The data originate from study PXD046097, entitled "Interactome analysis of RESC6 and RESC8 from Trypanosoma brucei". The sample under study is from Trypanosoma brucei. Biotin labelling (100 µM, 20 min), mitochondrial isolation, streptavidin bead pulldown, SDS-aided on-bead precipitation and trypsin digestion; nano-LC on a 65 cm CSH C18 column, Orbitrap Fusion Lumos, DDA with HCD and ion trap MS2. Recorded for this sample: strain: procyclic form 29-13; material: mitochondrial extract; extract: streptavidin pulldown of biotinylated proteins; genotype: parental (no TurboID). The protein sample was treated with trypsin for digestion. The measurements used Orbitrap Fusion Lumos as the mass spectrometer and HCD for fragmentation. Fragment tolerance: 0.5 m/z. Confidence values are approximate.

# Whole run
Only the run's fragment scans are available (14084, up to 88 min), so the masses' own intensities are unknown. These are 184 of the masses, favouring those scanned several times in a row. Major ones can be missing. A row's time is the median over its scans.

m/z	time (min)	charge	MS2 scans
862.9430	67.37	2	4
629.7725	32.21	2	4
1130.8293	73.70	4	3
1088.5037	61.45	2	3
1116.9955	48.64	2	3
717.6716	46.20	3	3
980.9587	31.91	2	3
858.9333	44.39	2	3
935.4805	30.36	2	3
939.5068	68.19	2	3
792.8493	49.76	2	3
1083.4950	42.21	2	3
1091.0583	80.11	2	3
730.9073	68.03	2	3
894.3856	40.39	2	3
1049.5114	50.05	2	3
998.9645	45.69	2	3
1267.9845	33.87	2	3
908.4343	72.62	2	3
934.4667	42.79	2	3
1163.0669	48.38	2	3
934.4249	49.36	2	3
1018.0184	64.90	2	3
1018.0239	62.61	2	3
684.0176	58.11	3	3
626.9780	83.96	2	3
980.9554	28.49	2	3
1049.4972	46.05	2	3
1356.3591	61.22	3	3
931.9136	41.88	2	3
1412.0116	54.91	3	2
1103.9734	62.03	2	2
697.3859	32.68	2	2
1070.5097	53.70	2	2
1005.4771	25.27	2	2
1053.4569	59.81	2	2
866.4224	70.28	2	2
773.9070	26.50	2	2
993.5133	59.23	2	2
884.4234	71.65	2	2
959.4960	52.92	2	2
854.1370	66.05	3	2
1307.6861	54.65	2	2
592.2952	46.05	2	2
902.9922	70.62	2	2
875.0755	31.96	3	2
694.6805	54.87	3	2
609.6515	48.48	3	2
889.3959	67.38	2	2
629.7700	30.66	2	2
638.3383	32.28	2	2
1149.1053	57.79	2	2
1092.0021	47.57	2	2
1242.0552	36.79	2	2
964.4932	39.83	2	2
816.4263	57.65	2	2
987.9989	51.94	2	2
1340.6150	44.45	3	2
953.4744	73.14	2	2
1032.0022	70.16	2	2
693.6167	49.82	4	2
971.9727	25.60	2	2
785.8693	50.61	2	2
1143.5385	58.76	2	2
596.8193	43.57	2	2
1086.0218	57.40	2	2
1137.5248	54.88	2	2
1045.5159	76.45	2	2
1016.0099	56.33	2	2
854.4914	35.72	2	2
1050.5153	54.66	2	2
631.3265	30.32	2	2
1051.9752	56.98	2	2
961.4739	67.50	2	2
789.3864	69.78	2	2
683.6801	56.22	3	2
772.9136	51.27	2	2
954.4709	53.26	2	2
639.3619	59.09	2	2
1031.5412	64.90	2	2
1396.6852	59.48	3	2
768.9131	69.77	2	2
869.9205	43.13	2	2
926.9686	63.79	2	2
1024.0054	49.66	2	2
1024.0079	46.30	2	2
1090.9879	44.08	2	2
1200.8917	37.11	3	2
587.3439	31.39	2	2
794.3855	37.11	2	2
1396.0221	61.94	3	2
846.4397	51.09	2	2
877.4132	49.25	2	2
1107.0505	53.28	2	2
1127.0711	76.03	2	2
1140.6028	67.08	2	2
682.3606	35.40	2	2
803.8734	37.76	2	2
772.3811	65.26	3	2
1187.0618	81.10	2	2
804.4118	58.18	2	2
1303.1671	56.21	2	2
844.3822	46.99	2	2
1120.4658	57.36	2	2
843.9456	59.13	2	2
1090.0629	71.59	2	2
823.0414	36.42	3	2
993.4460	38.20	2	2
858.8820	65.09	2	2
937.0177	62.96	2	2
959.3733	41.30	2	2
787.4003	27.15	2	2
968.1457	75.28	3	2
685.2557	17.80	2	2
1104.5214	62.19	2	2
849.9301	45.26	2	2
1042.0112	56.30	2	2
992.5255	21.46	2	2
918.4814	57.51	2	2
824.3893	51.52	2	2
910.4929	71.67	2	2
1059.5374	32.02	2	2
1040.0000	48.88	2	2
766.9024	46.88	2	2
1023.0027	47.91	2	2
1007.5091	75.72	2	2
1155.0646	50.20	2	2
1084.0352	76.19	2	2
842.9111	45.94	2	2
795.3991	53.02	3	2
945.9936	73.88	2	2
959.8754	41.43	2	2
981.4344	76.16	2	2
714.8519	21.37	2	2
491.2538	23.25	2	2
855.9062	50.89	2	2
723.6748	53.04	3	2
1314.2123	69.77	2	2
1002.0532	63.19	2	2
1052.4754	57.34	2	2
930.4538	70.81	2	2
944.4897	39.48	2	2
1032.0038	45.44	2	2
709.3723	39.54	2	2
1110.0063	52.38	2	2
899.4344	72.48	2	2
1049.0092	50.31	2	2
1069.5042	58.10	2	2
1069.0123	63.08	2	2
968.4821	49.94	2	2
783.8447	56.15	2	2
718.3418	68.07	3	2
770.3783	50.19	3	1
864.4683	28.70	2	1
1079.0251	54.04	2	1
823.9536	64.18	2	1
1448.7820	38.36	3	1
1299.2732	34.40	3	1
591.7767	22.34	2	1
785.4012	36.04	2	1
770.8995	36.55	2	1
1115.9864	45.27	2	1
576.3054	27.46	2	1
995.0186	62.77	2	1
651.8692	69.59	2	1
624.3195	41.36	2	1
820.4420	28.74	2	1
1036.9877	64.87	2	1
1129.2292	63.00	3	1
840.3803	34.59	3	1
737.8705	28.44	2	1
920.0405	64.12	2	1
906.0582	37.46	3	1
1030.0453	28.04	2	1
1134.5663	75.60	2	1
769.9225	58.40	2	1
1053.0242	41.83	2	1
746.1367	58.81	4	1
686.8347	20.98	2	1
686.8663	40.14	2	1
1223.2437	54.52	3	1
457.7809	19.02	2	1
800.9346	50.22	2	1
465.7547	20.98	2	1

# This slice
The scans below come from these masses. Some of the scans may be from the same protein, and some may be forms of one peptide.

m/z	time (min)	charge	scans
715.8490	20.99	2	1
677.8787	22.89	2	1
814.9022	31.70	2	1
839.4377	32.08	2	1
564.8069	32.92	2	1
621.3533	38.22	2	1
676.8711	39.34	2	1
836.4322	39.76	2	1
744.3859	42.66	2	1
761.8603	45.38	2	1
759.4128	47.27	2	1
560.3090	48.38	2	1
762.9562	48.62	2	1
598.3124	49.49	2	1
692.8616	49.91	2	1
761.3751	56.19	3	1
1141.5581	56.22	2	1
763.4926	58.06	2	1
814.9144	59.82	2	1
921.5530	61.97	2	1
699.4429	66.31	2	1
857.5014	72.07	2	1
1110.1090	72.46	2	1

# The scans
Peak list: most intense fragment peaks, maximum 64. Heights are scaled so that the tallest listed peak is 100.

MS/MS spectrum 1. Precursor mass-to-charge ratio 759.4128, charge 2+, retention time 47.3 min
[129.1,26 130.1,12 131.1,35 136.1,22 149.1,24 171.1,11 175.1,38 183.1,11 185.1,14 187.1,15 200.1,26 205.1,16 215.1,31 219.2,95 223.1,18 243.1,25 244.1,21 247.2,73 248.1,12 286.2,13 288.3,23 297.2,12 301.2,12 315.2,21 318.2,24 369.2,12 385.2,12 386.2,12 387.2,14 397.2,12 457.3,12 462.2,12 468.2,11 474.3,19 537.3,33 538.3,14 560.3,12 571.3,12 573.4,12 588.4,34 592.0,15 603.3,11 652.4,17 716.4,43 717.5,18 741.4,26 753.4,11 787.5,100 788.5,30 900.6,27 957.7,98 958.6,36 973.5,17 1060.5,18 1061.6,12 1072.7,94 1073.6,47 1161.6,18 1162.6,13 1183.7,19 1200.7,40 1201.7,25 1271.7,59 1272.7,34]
Peak labels: 175.1 is y(1), 288.3 is y(2), 387.2 is y(3), 474.3 is y(4), 588.4 is y(5), 716.4 is y(6), 787.5 is y(7), 900.6 is y(8), 957.7 is y(9), 1072.7 is y(10), 1200.7 is y(11), 1271.7 is y(12), 247.2 is b(2), 318.2 is b(3), 369.2 is y(3)-H2O, 457.3 is y(4)-NH3, 571.3 is y(5)-NH3, 1183.7 is y(11)-NH3, 219.2 is a(2), 717.5 is y(6)+i, 788.5 is y(7)+i, 958.6 is y(9)+i, 1073.6 is y(10)+i, 1201.7 is y(11)+i, 1272.7 is y(12)+i
Possible sequences:
#1 VFAQDGLAQNSVLR 0.99

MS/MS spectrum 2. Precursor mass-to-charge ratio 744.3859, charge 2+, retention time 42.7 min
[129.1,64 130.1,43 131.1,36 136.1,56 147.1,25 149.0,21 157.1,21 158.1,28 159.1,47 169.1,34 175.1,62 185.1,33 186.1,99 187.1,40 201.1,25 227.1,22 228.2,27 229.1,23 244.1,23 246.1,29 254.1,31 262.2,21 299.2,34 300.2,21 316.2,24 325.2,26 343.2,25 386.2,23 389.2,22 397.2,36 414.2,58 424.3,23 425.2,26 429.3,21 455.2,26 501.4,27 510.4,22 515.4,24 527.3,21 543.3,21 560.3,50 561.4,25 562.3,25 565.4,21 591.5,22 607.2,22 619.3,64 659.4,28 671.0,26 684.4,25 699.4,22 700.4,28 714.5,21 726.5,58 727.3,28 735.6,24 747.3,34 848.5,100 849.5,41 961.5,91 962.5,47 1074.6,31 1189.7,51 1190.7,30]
Peak labels: 175.1 is y(1), 262.2 is y(2), 425.2 is y(3), 562.3 is y(4), 619.3 is y(5), 747.3 is y(6), 848.5 is y(7), 961.5 is y(8), 1074.6 is y(9), 1189.7 is y(10), 186.1 is b(2), 299.2 is b(3), 414.2 is b(4), 527.3 is b(5), 157.1 is y(1)-H2O, 244.1 is y(2)-H2O, 169.1 is b(2)-NH3, 397.2 is b(4)-NH3, 510.4 is b(5)-NH3, 386.2 is a(4), 158.1 is a(2) or y(1)-NH3, 735.6 is parent-H2O²⁺, 136.1 is imm(Y), 849.5 is y(7)+i, 962.5 is y(8)+i, 1190.7 is y(10)+i
Possible sequences:
#1 ANLDILTQGHYSR 0.99

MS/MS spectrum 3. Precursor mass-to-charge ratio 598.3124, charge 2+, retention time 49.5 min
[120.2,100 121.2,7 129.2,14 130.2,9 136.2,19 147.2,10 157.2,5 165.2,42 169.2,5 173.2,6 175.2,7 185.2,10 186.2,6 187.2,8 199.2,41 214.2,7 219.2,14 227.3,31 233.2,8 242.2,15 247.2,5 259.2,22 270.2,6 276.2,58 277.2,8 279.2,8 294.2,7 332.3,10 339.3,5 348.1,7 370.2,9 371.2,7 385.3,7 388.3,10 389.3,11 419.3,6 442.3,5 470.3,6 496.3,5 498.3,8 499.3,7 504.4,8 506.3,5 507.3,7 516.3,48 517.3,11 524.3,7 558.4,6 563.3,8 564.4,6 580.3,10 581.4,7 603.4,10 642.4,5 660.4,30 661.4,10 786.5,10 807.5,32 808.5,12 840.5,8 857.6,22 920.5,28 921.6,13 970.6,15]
Peak labels: 147.2 is y(1), 660.4 is y(5), 807.5 is y(6), 389.3 is b(3), 129.2 is y(1)-H2O, 642.4 is y(5)-H2O, 259.2 is b(2)-NH3 or y(2)-NH3, 276.2 is y(2) or b(2), 920.5 is y(7) or b(7), 661.4 is y(5)+i, 808.5 is y(6)+i
Possible sequences:
#1 KM(ox)LM(ox)ERVEK 0.55

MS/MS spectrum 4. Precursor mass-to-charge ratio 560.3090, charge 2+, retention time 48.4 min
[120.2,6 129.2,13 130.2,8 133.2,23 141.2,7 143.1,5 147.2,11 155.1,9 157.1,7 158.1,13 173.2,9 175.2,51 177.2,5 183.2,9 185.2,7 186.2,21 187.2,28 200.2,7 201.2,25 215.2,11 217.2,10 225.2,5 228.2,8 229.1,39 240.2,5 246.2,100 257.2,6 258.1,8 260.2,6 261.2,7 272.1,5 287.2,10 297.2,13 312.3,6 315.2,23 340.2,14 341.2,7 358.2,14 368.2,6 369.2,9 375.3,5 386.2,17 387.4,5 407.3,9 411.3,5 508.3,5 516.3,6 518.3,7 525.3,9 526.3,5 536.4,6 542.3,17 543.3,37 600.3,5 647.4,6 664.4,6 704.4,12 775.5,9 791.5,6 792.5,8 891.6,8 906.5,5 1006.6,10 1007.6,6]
Peak labels: 147.2 is y(1), 260.2 is y(2), 407.3 is y(3), 536.4 is y(4), 664.4 is y(5), 792.5 is y(6), 891.6 is y(7), 1006.6 is y(8), 229.1 is b(2), 129.2 is y(1)-H2O, 518.3 is y(4)-H2O, 647.4 is y(5)-NH3, 775.5 is y(6)-NH3, 201.2 is a(2), 120.2 is imm(F), 1007.6 is y(8)+i
Possible sequences:
#1 IDVQQEFLK 0.99

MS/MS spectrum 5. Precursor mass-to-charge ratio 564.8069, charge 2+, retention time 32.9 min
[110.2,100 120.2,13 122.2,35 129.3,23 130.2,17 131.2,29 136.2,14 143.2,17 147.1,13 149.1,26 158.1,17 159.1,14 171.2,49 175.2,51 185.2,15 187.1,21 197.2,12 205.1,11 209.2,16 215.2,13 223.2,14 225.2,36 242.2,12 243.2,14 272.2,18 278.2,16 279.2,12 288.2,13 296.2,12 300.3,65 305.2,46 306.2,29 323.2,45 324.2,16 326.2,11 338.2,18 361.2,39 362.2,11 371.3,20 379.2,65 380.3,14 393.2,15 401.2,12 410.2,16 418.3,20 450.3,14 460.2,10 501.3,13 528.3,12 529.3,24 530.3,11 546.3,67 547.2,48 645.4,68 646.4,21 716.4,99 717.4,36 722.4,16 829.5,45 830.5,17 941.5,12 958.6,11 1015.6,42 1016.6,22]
Peak labels: 175.2 is y(1), 418.3 is y(3), 546.3 is y(4), 645.4 is y(5), 323.2 is y(5)²⁺, 716.4 is y(6), 829.5 is y(7), 958.6 is y(8), 1015.6 is y(9), 171.2 is b(2), 300.3 is b(3), 158.1 is y(1)-NH3, 401.2 is y(3)-NH3, 528.3 is y(4)-H2O, 529.3 is y(4)-NH3, 941.5 is y(8)-NH3, 143.2 is a(2), 272.2 is a(3) or y(2)-H2O, 530.3 is y(4)-NH3+i, 646.4 is y(5)+i, 717.4 is y(6)+i, 830.5 is y(7)+i, 1016.6 is y(9)+i
Possible sequences:
#1 LGELAVQQDR 0.99

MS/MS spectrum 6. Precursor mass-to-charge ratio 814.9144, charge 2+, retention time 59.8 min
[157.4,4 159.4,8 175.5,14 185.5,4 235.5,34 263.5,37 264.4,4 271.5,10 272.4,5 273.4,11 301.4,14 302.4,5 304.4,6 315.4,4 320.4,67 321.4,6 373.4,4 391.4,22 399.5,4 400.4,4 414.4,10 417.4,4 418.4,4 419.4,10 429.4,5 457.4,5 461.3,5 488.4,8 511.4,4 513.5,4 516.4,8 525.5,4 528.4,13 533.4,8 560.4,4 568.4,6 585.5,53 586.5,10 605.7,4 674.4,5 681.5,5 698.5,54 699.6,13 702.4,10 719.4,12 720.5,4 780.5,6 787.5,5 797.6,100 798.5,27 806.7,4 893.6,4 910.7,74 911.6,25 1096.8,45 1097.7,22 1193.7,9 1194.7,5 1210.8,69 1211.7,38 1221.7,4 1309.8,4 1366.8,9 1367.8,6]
Peak labels: 175.5 is y(1), 304.4 is y(2), 391.4 is y(3), 528.4 is y(4), 585.5 is y(5), 698.5 is y(6), 797.6 is y(7), 399.5 is y(7)²⁺, 910.7 is y(8), 1096.8 is y(9), 1210.8 is y(10), 1309.8 is y(11), 1366.8 is y(12), 263.5 is b(2), 320.4 is b(3), 419.4 is b(4), 533.4 is b(5), 719.4 is b(6), 373.4 is y(3)-H2O, 511.4 is y(4)-NH3, 568.4 is y(5)-NH3, 681.5 is y(6)-NH3, 780.5 is y(7)-NH3, 893.6 is y(8)-NH3, 1193.7 is y(10)-NH3, 516.4 is b(5)-NH3, 702.4 is b(6)-NH3, 1221.7 is b(11)-NH3, 235.5 is a(2), 159.4 is imm(W), 586.5 is y(5)+i, 699.6 is y(6)+i, 720.5 is b(6)+i, 798.5 is y(7)+i, 911.6 is y(8)+i, 1097.7 is y(9)+i, 1194.7 is y(10)-NH3+i, 1211.7 is y(10)+i, 1367.8 is y(12)+i
Possible sequences:
#1 DFGVNWIVLGHSER 0.99

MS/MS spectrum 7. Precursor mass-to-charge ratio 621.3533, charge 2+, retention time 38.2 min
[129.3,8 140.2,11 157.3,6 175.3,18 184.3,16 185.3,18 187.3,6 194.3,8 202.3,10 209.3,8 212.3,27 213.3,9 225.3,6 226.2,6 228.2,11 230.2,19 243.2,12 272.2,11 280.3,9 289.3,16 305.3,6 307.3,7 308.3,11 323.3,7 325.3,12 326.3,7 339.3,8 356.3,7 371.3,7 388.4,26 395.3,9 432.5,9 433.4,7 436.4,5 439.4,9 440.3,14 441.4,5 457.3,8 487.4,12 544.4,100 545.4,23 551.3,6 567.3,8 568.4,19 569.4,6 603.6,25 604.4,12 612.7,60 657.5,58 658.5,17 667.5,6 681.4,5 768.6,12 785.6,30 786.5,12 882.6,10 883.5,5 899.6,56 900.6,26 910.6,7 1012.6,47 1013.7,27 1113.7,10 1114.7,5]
Peak labels: 175.3 is y(1), 289.3 is y(2), 388.4 is y(3), 487.4 is y(4), 544.4 is y(5), 657.5 is y(6), 785.6 is y(7), 899.6 is y(8), 1012.6 is y(9), 1113.7 is y(10), 230.2 is b(2), 457.3 is b(4), 157.3 is y(1)-H2O, 272.2 is y(2)-NH3, 371.3 is y(3)-NH3, 768.6 is y(7)-NH3, 882.6 is y(8)-NH3, 212.3 is b(2)-H2O, 325.3 is b(3)-H2O, 439.4 is b(4)-H2O, 440.3 is b(4)-NH3, 567.3 is b(5)-H2O, 568.4 is b(5)-NH3, 681.4 is b(6)-NH3, 202.3 is a(2), 612.7 is parent-H2O²⁺, 441.4 is b(4)-NH3+i, 545.4 is y(5)+i, 569.4 is b(5)-NH3+i, 658.5 is y(6)+i, 786.5 is y(7)+i, 883.5 is y(8)-NH3+i, 900.6 is y(8)+i, 1013.7 is y(9)+i, 1114.7 is y(10)+i
Possible sequences:
#1 QTLNQLGVVNR 0.99

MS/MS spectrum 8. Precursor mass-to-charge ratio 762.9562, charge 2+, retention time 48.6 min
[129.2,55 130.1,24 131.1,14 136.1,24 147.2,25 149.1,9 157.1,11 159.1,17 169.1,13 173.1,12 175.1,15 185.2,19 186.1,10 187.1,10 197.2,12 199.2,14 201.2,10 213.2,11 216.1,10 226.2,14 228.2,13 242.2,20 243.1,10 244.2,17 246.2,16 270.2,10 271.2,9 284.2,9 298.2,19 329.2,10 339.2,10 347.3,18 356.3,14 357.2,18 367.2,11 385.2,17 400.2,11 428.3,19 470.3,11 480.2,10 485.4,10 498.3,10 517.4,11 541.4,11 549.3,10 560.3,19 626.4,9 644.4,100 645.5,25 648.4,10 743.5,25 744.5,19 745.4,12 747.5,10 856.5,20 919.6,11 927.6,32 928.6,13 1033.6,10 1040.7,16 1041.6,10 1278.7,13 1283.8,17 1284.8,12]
Peak labels: 147.2 is y(1), 347.3 is y(3), 644.4 is y(6), 743.5 is y(7), 856.5 is y(8), 927.6 is y(9), 1040.7 is y(10), 1283.8 is y(12), 242.2 is b(2), 356.3 is b(3), 485.4 is b(4), 129.2 is y(1)-H2O, 329.2 is y(3)-H2O, 626.4 is y(6)-H2O, 339.2 is b(3)-NH3, 645.5 is y(6)+i, 928.6 is y(9)+i, 1041.6 is y(10)+i, 1284.8 is y(12)+i
Possible sequences:
#1 IKNELALVPAESLK 0.99

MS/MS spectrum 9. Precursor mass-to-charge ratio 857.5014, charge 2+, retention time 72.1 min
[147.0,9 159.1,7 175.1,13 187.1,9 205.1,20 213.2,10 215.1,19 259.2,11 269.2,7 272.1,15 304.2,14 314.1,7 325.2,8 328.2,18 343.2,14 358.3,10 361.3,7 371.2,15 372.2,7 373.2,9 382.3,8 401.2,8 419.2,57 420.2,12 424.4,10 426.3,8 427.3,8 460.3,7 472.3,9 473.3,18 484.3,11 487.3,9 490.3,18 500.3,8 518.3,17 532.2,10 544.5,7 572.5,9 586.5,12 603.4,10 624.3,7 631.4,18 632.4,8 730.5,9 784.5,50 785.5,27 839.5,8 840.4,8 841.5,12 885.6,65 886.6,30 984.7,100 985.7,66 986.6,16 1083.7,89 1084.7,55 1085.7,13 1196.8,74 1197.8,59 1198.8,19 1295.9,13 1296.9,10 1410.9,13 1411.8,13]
Peak labels: 175.1 is y(1), 361.3 is y(3), 460.3 is y(4), 784.5 is y(7), 885.6 is y(8), 984.7 is y(9), 1083.7 is y(10), 1196.8 is y(11), 1295.9 is y(12), 1410.9 is y(13), 205.1 is b(2), 304.2 is b(3), 419.2 is b(4), 518.3 is b(5), 631.4 is b(6), 730.5 is b(7), 343.2 is y(3)-H2O, 187.1 is b(2)-H2O, 401.2 is b(4)-H2O, 500.3 is b(5)-H2O, 490.3 is a(5), 603.4 is a(6), 420.2 is b(4)+i, 632.4 is b(6)+i, 785.5 is y(7)+i, 886.6 is y(8)+i, 985.7 is y(9)+i, 1084.7 is y(10)+i, 1197.8 is y(11)+i, 1296.9 is y(12)+i, 1411.8 is y(13)+i
Possible sequences:
#1 FGVDVLVVTPNLVVSR 0.99

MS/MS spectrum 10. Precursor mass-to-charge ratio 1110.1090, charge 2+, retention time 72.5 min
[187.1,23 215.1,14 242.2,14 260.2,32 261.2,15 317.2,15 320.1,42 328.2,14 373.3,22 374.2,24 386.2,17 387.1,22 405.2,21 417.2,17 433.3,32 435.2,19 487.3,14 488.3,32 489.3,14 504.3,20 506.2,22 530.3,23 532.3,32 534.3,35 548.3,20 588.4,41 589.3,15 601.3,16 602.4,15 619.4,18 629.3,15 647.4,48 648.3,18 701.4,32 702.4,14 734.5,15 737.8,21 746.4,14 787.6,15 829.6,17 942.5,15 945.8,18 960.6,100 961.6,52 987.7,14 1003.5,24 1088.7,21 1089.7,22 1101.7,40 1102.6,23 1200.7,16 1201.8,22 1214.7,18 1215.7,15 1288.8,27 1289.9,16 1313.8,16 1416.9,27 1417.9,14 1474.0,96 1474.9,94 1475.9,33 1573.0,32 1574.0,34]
Peak labels: 260.2 is y(2), 373.3 is y(3), 488.3 is y(4), 734.5 is y(6), 960.6 is y(8), 1088.7 is y(9), 1201.8 is y(10), 1288.8 is y(11), 1416.9 is y(13), 1474.0 is y(14), 1573.0 is y(15), 945.8 is y(18)²⁺, 215.1 is b(2), 387.1 is b(4), 534.3 is b(5), 647.4 is b(6), 746.4 is b(7), 242.2 is y(2)-H2O, 942.5 is y(8)-H2O, 629.3 is b(6)-H2O, 187.1 is a(2), 506.2 is a(5), 619.4 is a(6), 489.3 is y(4)+i, 648.3 is b(6)+i, 961.6 is y(8)+i, 1289.9 is y(11)+i, 1417.9 is y(13)+i, 1474.9 is y(14)+i, 1574.0 is y(15)+i
Possible sequences:
#1 DVN(deam)GFLVGGASLKPEFVDIIK 0.95

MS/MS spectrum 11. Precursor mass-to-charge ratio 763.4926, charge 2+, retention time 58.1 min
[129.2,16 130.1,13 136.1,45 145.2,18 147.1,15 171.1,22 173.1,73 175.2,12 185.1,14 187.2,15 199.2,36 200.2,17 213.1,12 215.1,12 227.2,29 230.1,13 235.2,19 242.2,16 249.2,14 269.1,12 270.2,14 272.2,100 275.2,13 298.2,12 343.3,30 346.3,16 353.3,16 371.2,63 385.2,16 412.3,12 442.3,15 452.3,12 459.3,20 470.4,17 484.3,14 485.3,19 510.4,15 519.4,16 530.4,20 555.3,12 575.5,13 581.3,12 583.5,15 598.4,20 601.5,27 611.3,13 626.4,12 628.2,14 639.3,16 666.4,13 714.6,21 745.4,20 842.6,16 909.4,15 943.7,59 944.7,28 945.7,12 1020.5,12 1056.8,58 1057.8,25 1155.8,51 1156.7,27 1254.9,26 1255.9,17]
Peak labels: 147.1 is y(1), 275.2 is y(2), 346.3 is y(3), 459.3 is y(4), 530.4 is y(5), 601.5 is y(6), 714.6 is y(7), 842.6 is y(8), 943.7 is y(9), 1056.8 is y(10), 1155.8 is y(11), 1254.9 is y(12), 628.2 is y(12)²⁺, 173.1 is b(2), 272.2 is b(3), 371.2 is b(4), 470.4 is b(5), 583.5 is b(6), 353.3 is b(4)-H2O, 452.3 is b(5)-H2O, 666.4 is b(7)-H2O, 145.2 is a(2), 343.3 is a(4), 442.3 is a(5) or y(4)-NH3, 944.7 is y(9)+i, 1057.8 is y(10)+i, 1156.7 is y(11)+i, 1255.9 is y(12)+i
Possible sequences:
#1 TAVVVLTQIAAIAKK 0.99

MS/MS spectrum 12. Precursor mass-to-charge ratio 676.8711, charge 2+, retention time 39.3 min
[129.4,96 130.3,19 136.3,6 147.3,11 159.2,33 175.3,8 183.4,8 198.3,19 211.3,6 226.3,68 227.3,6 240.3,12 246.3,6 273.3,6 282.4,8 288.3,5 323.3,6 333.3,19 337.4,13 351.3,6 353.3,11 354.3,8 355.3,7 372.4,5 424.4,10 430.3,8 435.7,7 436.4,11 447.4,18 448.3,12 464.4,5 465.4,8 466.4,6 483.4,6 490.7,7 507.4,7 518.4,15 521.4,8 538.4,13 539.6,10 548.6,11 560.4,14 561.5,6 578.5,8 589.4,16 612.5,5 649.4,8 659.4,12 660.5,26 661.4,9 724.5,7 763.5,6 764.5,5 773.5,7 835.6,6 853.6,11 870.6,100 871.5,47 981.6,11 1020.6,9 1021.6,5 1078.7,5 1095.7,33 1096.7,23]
Peak labels: 147.3 is y(1), 333.3 is y(2), 447.4 is y(3), 518.4 is y(4), 589.4 is y(5), 660.5 is y(6), 773.5 is y(7), 870.6 is y(8), 1095.7 is y(10), 548.6 is y(10)²⁺, 612.5 is y(11)²⁺, 355.3 is b(3), 483.4 is b(4), 835.6 is b(8), 1020.6 is b(10), 430.3 is y(3)-NH3, 853.6 is y(8)-NH3, 981.6 is y(9)-NH3, 1078.7 is y(10)-NH3, 240.3 is b(2)-H2O, 337.4 is b(3)-H2O, 465.4 is b(4)-H2O, 159.2 is imm(W), 661.4 is y(6)+i, 871.5 is y(8)+i, 1021.6 is b(10)+i, 1096.7 is y(10)+i
Possible sequences:
#1 (ac)-SKPQPIAAANWK 0.98

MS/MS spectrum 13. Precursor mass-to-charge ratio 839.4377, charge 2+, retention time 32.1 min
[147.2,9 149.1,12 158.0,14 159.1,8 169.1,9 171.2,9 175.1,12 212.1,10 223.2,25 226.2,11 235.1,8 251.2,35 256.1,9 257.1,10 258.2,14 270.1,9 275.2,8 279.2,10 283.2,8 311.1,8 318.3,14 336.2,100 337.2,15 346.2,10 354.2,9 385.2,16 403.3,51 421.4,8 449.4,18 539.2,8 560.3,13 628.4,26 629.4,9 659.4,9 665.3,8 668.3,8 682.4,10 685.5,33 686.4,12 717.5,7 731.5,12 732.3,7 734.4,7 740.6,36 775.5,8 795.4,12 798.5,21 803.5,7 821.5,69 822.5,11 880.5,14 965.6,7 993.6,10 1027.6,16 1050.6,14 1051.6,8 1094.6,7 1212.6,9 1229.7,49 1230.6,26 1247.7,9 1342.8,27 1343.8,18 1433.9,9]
Peak labels: 147.2 is y(1), 275.2 is y(2), 346.2 is y(3), 403.3 is y(4), 628.4 is y(6), 685.5 is y(7), 798.5 is y(8), 1027.6 is y(10), 1229.7 is y(12), 1342.8 is y(13), 740.6 is y(14)²⁺, 336.2 is b(3), 449.4 is b(4), 880.5 is b(8), 993.6 is b(9), 1050.6 is b(10), 258.2 is y(2)-NH3, 385.2 is y(4)-H2O, 668.3 is y(7)-NH3, 1212.6 is y(12)-NH3, 731.5 is y(14)-H2O²⁺, 318.3 is b(3)-H2O, 171.2 is a(2), 421.4 is a(4), 965.6 is a(9), 1247.7 is a(12), 629.4 is y(6)+i, 686.4 is y(7)+i, 1051.6 is b(10)+i, 1230.6 is y(12)+i, 1343.8 is y(13)+i
Possible sequences:
#1 VVHLSDNDLGPQGAQK 0.99

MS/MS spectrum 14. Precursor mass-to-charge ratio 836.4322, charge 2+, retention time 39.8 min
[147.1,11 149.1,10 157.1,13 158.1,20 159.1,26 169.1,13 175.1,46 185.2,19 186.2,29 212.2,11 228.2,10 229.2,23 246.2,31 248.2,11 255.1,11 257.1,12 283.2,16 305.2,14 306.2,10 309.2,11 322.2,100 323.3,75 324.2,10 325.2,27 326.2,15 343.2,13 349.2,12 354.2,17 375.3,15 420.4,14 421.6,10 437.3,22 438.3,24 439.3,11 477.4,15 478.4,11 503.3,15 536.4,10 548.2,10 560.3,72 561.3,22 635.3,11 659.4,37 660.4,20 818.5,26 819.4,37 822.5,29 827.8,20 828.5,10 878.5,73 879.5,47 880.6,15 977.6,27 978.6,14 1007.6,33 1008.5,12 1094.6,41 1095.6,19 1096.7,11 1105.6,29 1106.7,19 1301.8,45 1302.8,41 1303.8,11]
Peak labels: 175.1 is y(1), 437.3 is y(3), 878.5 is y(7), 977.6 is y(8), 1105.6 is y(9), 1301.8 is y(11), 186.2 is b(3), 257.1 is b(4), 157.1 is y(1)-H2O, 354.2 is b(5)-NH3, 229.2 is a(4), 343.2 is a(5), 158.1 is a(3) or y(1)-NH3, 827.8 is parent-H2O²⁺, 879.5 is y(7)+i, 1106.7 is y(9)+i, 1302.8 is y(11)+i
Possible sequences:
#1 GGAANPVQVPSEQVYR 0.99

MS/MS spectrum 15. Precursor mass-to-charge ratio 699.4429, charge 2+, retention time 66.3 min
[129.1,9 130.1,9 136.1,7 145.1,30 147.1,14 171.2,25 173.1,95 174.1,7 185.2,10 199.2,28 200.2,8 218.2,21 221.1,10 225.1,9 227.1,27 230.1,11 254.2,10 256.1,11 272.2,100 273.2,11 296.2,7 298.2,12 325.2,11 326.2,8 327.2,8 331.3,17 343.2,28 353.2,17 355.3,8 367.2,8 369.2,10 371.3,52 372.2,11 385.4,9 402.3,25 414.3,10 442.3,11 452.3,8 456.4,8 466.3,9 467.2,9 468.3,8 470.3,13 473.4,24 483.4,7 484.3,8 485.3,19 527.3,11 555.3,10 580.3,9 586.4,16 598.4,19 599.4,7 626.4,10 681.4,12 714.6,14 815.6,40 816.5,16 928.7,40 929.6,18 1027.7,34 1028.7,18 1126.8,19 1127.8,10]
Relative to scan 11, this peptide measures about 128.10 Da lighter. Shared peaks include that scan's b(2), b(3), b(4), b(5) and y(1). Shifted by that mass: that scan's y(3) to 218.2 (y(2) here), y(4) to 331.3 (y(3) here), y(5) to 402.3 (y(4) here), y(6) to 473.4 (y(5) here), y(7) to 586.4 (y(6) here).
Peak labels: 147.1 is y(1), 218.2 is y(2), 331.3 is y(3), 402.3 is y(4), 473.4 is y(5), 586.4 is y(6), 714.6 is y(7), 815.6 is y(8), 928.7 is y(9), 1027.7 is y(10), 1126.8 is y(11), 173.1 is b(2), 272.2 is b(3), 371.3 is b(4), 470.3 is b(5), 129.1 is y(1)-H2O, 456.4 is y(5)-NH3, 254.2 is b(3)-H2O, 353.2 is b(4)-H2O, 452.3 is b(5)-H2O, 145.1 is a(2), 343.2 is a(4), 442.3 is a(5), 372.2 is b(4)+i, 816.5 is y(8)+i, 929.6 is y(9)+i, 1028.7 is y(10)+i, 1127.8 is y(11)+i
Possible sequences:
#1 TAVVVLTQIAAIAK 0.99

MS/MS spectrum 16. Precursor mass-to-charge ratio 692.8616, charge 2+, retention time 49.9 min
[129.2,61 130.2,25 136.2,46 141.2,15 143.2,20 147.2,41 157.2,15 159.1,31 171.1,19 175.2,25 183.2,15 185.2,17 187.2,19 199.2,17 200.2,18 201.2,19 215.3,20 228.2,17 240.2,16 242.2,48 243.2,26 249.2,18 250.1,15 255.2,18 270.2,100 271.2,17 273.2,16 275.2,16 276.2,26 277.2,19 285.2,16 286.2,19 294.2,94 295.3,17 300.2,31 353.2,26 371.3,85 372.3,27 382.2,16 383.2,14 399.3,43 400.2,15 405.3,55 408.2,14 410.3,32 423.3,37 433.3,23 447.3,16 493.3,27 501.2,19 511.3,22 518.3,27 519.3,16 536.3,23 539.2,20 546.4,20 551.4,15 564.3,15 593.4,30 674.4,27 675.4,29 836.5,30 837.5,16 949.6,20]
Peak labels: -
Possible sequences: none found

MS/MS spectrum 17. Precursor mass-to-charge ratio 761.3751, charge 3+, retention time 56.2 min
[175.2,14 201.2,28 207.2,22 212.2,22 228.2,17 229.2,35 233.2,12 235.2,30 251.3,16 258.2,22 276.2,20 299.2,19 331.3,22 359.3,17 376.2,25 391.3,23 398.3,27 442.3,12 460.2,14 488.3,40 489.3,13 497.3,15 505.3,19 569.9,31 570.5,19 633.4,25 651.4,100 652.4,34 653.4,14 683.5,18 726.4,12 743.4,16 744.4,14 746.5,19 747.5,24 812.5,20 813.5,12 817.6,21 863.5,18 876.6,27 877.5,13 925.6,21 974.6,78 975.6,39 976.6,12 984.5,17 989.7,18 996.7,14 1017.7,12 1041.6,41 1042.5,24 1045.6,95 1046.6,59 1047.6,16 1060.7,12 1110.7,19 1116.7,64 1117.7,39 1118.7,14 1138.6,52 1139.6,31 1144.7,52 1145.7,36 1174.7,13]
Peak labels: 276.2 is y(2), 391.3 is y(3), 651.4 is y(5), 984.5 is y(8), 1041.6 is y(9), 1138.6 is y(10), 569.9 is y(10)²⁺, 229.2 is b(2), 974.6 is b(8), 1045.6 is b(9), 1144.7 is b(10), 633.4 is y(5)-H2O, 201.2 is a(2), 1017.7 is a(9), 652.4 is y(5)+i, 975.6 is b(8)+i, 1042.5 is y(9)+i, 1046.6 is b(9)+i, 1139.6 is y(10)+i, 1145.7 is b(10)+i
Possible sequences:
#1 VELFDRVDAVPGGFEPYDEK 0.98

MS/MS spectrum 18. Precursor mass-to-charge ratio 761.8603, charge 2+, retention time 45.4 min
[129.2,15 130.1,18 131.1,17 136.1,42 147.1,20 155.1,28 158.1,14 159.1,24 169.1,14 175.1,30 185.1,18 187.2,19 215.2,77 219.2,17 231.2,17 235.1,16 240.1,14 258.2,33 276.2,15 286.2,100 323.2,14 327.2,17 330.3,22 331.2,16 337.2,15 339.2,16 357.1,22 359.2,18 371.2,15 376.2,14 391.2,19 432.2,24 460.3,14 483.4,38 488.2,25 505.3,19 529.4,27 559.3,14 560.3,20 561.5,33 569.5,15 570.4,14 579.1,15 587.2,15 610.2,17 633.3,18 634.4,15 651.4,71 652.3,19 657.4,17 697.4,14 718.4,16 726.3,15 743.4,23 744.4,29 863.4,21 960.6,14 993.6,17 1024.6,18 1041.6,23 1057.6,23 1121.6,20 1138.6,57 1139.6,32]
Against scan 17, the neutral mass is about 759.40 Da lighter. Shared peaks include that scan's y(2), y(3), y(5), y(9) and y(10). Shifted by that mass: scan 17's b(8) to 215.2 (b(2) here), b(9) to 286.2 (b(3) here).
Peak labels: 147.1 is y(1), 276.2 is y(2), 391.2 is y(3), 651.4 is y(5), 1041.6 is y(9), 1138.6 is y(10), 215.2 is b(2), 286.2 is b(3), 743.4 is b(8), 129.2 is y(1)-H2O, 130.1 is y(1)-NH3, 633.3 is y(5)-H2O, 187.2 is a(2), 258.2 is a(3), 136.1 is imm(Y), 652.3 is y(5)+i, 1139.6 is y(10)+i
Possible sequences:
#1 VDAVPGGFEPYDEK 0.99

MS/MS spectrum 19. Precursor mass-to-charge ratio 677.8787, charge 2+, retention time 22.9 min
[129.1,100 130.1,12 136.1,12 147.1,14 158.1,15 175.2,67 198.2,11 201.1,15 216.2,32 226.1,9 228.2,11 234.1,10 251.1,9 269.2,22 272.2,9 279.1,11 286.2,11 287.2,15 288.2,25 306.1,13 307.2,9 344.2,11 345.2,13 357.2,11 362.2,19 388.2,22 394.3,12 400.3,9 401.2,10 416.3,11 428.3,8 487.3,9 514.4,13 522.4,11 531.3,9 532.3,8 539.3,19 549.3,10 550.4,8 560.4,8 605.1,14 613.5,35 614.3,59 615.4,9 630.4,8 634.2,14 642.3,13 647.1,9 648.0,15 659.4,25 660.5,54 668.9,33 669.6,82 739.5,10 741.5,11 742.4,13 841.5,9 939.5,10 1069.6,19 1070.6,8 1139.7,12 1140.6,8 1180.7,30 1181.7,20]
Peak labels: 175.2 is y(1), 614.3 is y(5), 742.4 is y(6), 841.5 is y(7), 1069.6 is y(9), 286.2 is b(2), 514.4 is b(4), 741.5 is b(6), 1180.7 is b(10), 158.1 is y(1)-NH3, 272.2 is y(2)-H2O, 269.2 is b(2)-NH3, 357.2 is a(3), 613.5 is b(5) or y(10)²⁺, 668.9 is parent-H2O²⁺, 615.4 is y(5)+i, 1070.6 is y(9)+i, 1181.7 is b(10)+i
Possible sequences:
#1 ERVEVKPQVDR 0.98

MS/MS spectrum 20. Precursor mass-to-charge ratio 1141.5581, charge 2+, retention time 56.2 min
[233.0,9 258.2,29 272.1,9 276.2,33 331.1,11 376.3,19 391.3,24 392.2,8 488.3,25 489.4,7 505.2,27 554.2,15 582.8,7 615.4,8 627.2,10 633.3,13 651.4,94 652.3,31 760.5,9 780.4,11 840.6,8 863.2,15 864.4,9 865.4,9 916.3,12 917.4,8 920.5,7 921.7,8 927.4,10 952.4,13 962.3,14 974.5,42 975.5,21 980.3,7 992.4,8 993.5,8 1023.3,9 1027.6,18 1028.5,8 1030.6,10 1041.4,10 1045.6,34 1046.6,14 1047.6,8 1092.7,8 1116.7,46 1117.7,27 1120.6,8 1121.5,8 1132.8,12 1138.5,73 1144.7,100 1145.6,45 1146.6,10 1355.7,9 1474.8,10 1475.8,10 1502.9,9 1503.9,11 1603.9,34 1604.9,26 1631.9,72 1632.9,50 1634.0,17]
The same neutral mass as scan 17, in a different charge state and at about the same time. The peaks in common include that scan's b(8), b(9), b(10), y(2), y(3), y(5), y(9) and y(10).
Peak labels: 276.2 is y(2), 391.3 is y(3), 554.2 is y(4), 651.4 is y(5), 780.4 is y(6), 927.4 is y(7), 1041.4 is y(9), 1138.5 is y(10), 760.5 is b(6), 974.5 is b(8), 1045.6 is b(9), 1144.7 is b(10), 1355.7 is b(13), 1502.9 is b(14), 1631.9 is b(15), 258.2 is y(2)-H2O, 633.3 is y(5)-H2O, 1120.6 is y(10)-H2O, 1116.7 is a(10), 1474.8 is a(14), 1603.9 is a(15), 1027.6 is b(9)-H2O or y(18)²⁺, 1132.8 is parent-H2O²⁺, 392.2 is y(3)+i, 652.3 is y(5)+i, 975.5 is b(8)+i, 1046.6 is b(9)+i, 1145.6 is b(10)+i, 1632.9 is b(15)+i
Possible sequences:
#1 VELFDRVDAVPGGFEPYDEK 0.98

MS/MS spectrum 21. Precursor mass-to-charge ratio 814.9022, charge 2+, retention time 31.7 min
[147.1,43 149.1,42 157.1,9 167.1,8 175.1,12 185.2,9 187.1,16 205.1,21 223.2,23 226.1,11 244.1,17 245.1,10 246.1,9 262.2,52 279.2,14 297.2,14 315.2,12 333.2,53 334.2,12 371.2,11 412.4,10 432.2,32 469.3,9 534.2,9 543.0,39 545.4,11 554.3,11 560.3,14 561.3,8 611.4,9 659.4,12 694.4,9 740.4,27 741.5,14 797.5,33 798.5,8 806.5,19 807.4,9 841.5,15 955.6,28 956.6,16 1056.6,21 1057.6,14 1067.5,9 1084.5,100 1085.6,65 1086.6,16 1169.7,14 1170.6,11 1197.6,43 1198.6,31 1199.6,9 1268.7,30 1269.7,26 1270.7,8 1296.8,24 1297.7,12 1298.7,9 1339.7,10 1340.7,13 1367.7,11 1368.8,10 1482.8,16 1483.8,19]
Peak labels: 147.1 is y(1), 262.2 is y(2), 333.2 is y(3), 432.2 is y(4), 545.4 is y(5), 554.3 is b(4), 611.4 is b(5), 740.4 is b(6), 841.5 is b(7), 955.6 is b(8), 1084.5 is b(9), 543.0 is b(9)²⁺, 1197.6 is b(10), 1296.8 is b(11), 1367.7 is b(12), 1482.8 is b(13), 244.1 is y(2)-H2O, 315.2 is y(3)-H2O, 1067.5 is b(9)-NH3, 1056.6 is a(9), 1169.7 is a(10), 1268.7 is a(11), 1339.7 is a(12), 741.5 is b(6)+i, 956.6 is b(8)+i, 1085.6 is b(9)+i, 1198.6 is b(10)+i, 1297.7 is b(11)+i, 1368.8 is b(12)+i
Possible sequences:
#1 RAYYGETNEIVADK 0.99

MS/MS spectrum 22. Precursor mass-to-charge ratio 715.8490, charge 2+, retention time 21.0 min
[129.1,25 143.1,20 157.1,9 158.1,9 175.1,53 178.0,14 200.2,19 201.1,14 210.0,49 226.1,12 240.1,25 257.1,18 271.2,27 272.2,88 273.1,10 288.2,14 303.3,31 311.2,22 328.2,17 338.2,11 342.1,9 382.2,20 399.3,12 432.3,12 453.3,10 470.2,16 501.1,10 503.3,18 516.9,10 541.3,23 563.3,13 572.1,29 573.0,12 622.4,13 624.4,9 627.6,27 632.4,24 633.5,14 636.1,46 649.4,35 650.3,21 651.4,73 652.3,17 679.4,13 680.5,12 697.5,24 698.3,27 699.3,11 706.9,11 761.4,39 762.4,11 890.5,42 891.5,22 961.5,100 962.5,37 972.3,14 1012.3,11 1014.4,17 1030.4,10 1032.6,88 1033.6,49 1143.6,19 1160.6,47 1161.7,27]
Peak labels: 175.1 is y(1), 303.3 is y(2), 432.3 is y(3), 503.3 is y(4), 632.4 is y(5), 761.4 is y(6), 890.5 is y(7), 961.5 is y(8), 1032.6 is y(9), 516.9 is y(9)²⁺, 1160.6 is y(10), 143.1 is b(2), 271.2 is b(3), 399.3 is b(4), 470.2 is b(5), 541.3 is b(6), 157.1 is y(1)-H2O, 158.1 is y(1)-NH3, 382.2 is b(4)-NH3, 453.3 is b(5)-NH3, 706.9 is parent-H2O²⁺, 762.4 is y(6)+i, 891.5 is y(7)+i, 962.5 is y(8)+i, 1033.6 is y(9)+i, 1161.7 is y(10)+i
Possible sequences:
#1 AAQQAAEEEAEKR 0.99

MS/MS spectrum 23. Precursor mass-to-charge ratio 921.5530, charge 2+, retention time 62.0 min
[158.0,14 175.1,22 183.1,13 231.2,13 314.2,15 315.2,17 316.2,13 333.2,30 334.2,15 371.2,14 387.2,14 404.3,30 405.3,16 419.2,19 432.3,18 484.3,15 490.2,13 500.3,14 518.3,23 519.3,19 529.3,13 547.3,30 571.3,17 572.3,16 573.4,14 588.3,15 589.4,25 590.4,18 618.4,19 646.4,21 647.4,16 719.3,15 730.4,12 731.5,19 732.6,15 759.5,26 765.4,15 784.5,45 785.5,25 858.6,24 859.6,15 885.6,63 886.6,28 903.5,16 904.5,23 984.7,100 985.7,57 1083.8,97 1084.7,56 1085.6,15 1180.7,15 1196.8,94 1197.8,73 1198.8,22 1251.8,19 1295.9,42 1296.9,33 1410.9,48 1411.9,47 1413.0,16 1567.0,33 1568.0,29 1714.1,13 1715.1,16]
Relative to scan 9, the neutral mass is about 128.10 Da heavier. Recurring here: that scan's y(1), y(7), y(8), y(9), y(10), y(11), y(12) and y(13). Moved by the same mass: scan 9's b(2) to 333.2 (b(3) here), b(3) to 432.3 (b(4) here), b(4) to 547.3 (b(5) here), b(5) to 646.4 (b(6) here), b(6) to 759.5 (b(7) here).
Peak labels: 175.1 is y(1), 573.4 is y(5), 784.5 is y(7), 885.6 is y(8), 984.7 is y(9), 1083.8 is y(10), 1196.8 is y(11), 1295.9 is y(12), 1410.9 is y(13), 1567.0 is y(15), 1714.1 is y(16), 333.2 is b(3), 432.3 is b(4), 547.3 is b(5), 646.4 is b(6), 759.5 is b(7), 858.6 is b(8), 158.0 is y(1)-NH3, 315.2 is b(3)-H2O, 529.3 is b(5)-H2O, 1251.8 is b(12)-H2O, 404.3 is a(4), 618.4 is a(6), 731.5 is a(7), 785.5 is y(7)+i, 859.6 is b(8)+i, 886.6 is y(8)+i, 985.7 is y(9)+i, 1084.7 is y(10)+i, 1197.8 is y(11)+i, 1296.9 is y(12)+i, 1411.9 is y(13)+i, 1568.0 is y(15)+i, 1715.1 is y(16)+i
Possible sequences:
#1 KFGVDVLVVTPNLVVSR 0.99

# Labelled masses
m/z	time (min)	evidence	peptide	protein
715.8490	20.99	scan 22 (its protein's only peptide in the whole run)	AAQQAAEEEAEKR	Tb07.13M20.660 (rests on one peptide)
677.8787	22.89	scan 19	ERVEVKPQVDR	Adenosylhomocysteinase (Q383X0)
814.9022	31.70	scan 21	RAYYGETNEIVADK	Triosephosphate isomerase, glycosomal (P04789)
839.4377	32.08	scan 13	VVHLSDNDLGPQGAQK	Tb07.27M11.750
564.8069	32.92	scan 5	LGELAVQQDR	Flagellar attachment zone protein 1 conserved domain-containing protein (Q38FS0)
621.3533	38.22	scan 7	QTLNQLGVVNR	Tb05.30H13.140
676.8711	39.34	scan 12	(ac)-SKPQPIAAANWK	Triosephosphate isomerase, glycosomal (P04789)
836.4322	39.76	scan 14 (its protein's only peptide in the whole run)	GGAANPVQVPSEQVYR	C3H1-type domain-containing protein (Q381D1) (rests on one peptide)
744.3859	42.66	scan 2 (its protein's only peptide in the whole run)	ANLDILTQGHYSR	Tb08.10J17.790 (rests on one peptide)
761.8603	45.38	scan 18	VDAVPGGFEPYDEK	Flagellar attachment zone protein 1 conserved domain-containing protein (Q38FS0)
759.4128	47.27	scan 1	VFAQDGLAQNSVLR	Tb07.27M11.750
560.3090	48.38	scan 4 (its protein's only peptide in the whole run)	IDVQQEFLK	RIIa domain-containing protein (Q38DT2) (rests on one peptide)
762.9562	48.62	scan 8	IKNELALVPAESLK	Flagellar attachment zone protein 1 conserved domain-containing protein (Q38FS0)
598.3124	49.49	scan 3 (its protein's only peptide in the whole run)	KM(ox)LM(ox)ERVEK (uncertain)	Tb06.3A7.250, if the peptide is right (rests on one peptide)
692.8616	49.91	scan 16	unlabelled	-
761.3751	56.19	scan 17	VELFDRVDAVPGGFEPYDEK	Flagellar attachment zone protein 1 conserved domain-containing protein (Q38FS0)
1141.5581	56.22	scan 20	VELFDRVDAVPGGFEPYDEK	Flagellar attachment zone protein 1 conserved domain-containing protein (Q38FS0)
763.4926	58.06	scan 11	TAVVVLTQIAAIAKK	Triosephosphate isomerase, glycosomal (P04789)
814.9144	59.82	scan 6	DFGVNWIVLGHSER	Triosephosphate isomerase, glycosomal (P04789)
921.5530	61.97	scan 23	KFGVDVLVVTPNLVVSR	Tb05.30H13.140
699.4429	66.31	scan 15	TAVVVLTQIAAIAK	Triosephosphate isomerase, glycosomal (P04789)
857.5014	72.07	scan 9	FGVDVLVVTPNLVVSR	Tb05.30H13.140
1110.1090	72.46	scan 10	DVN(deam)GFLVGGASLKPEFVDIIK	Triosephosphate isomerase, glycosomal (P04789)

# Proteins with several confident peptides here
- Scans 1 and 13: 2 peptides of Leucine-rich repeat protein (LRRP) (Tb07.27M11.750, Q57WQ7). These scans cover residues 70-85 and 281-294 of its 448 residues.
- Scans 5, 8, 17, 18 and 20: 4 peptides of Flagellar attachment zone protein 1 conserved domain-containing protein (Tb09.160.1160, Q38FS0). These scans cover residues 43-72 and 206-219 of its 757 residues.
- Scans 6, 10, 11, 12, 15 and 21: 6 peptides of Triosephosphate isomerase, glycosomal (P04789). These scans cover residues 2-13, 85-112, 139-153 and 227-247 of its 250 residues.
- Scans 7, 9 and 23: 3 peptides of Short-chain dehydrogenase, putative (Tb05.30H13.140, Q57VE2). These scans cover residues 217-233 and 258-268 of its 311 residues.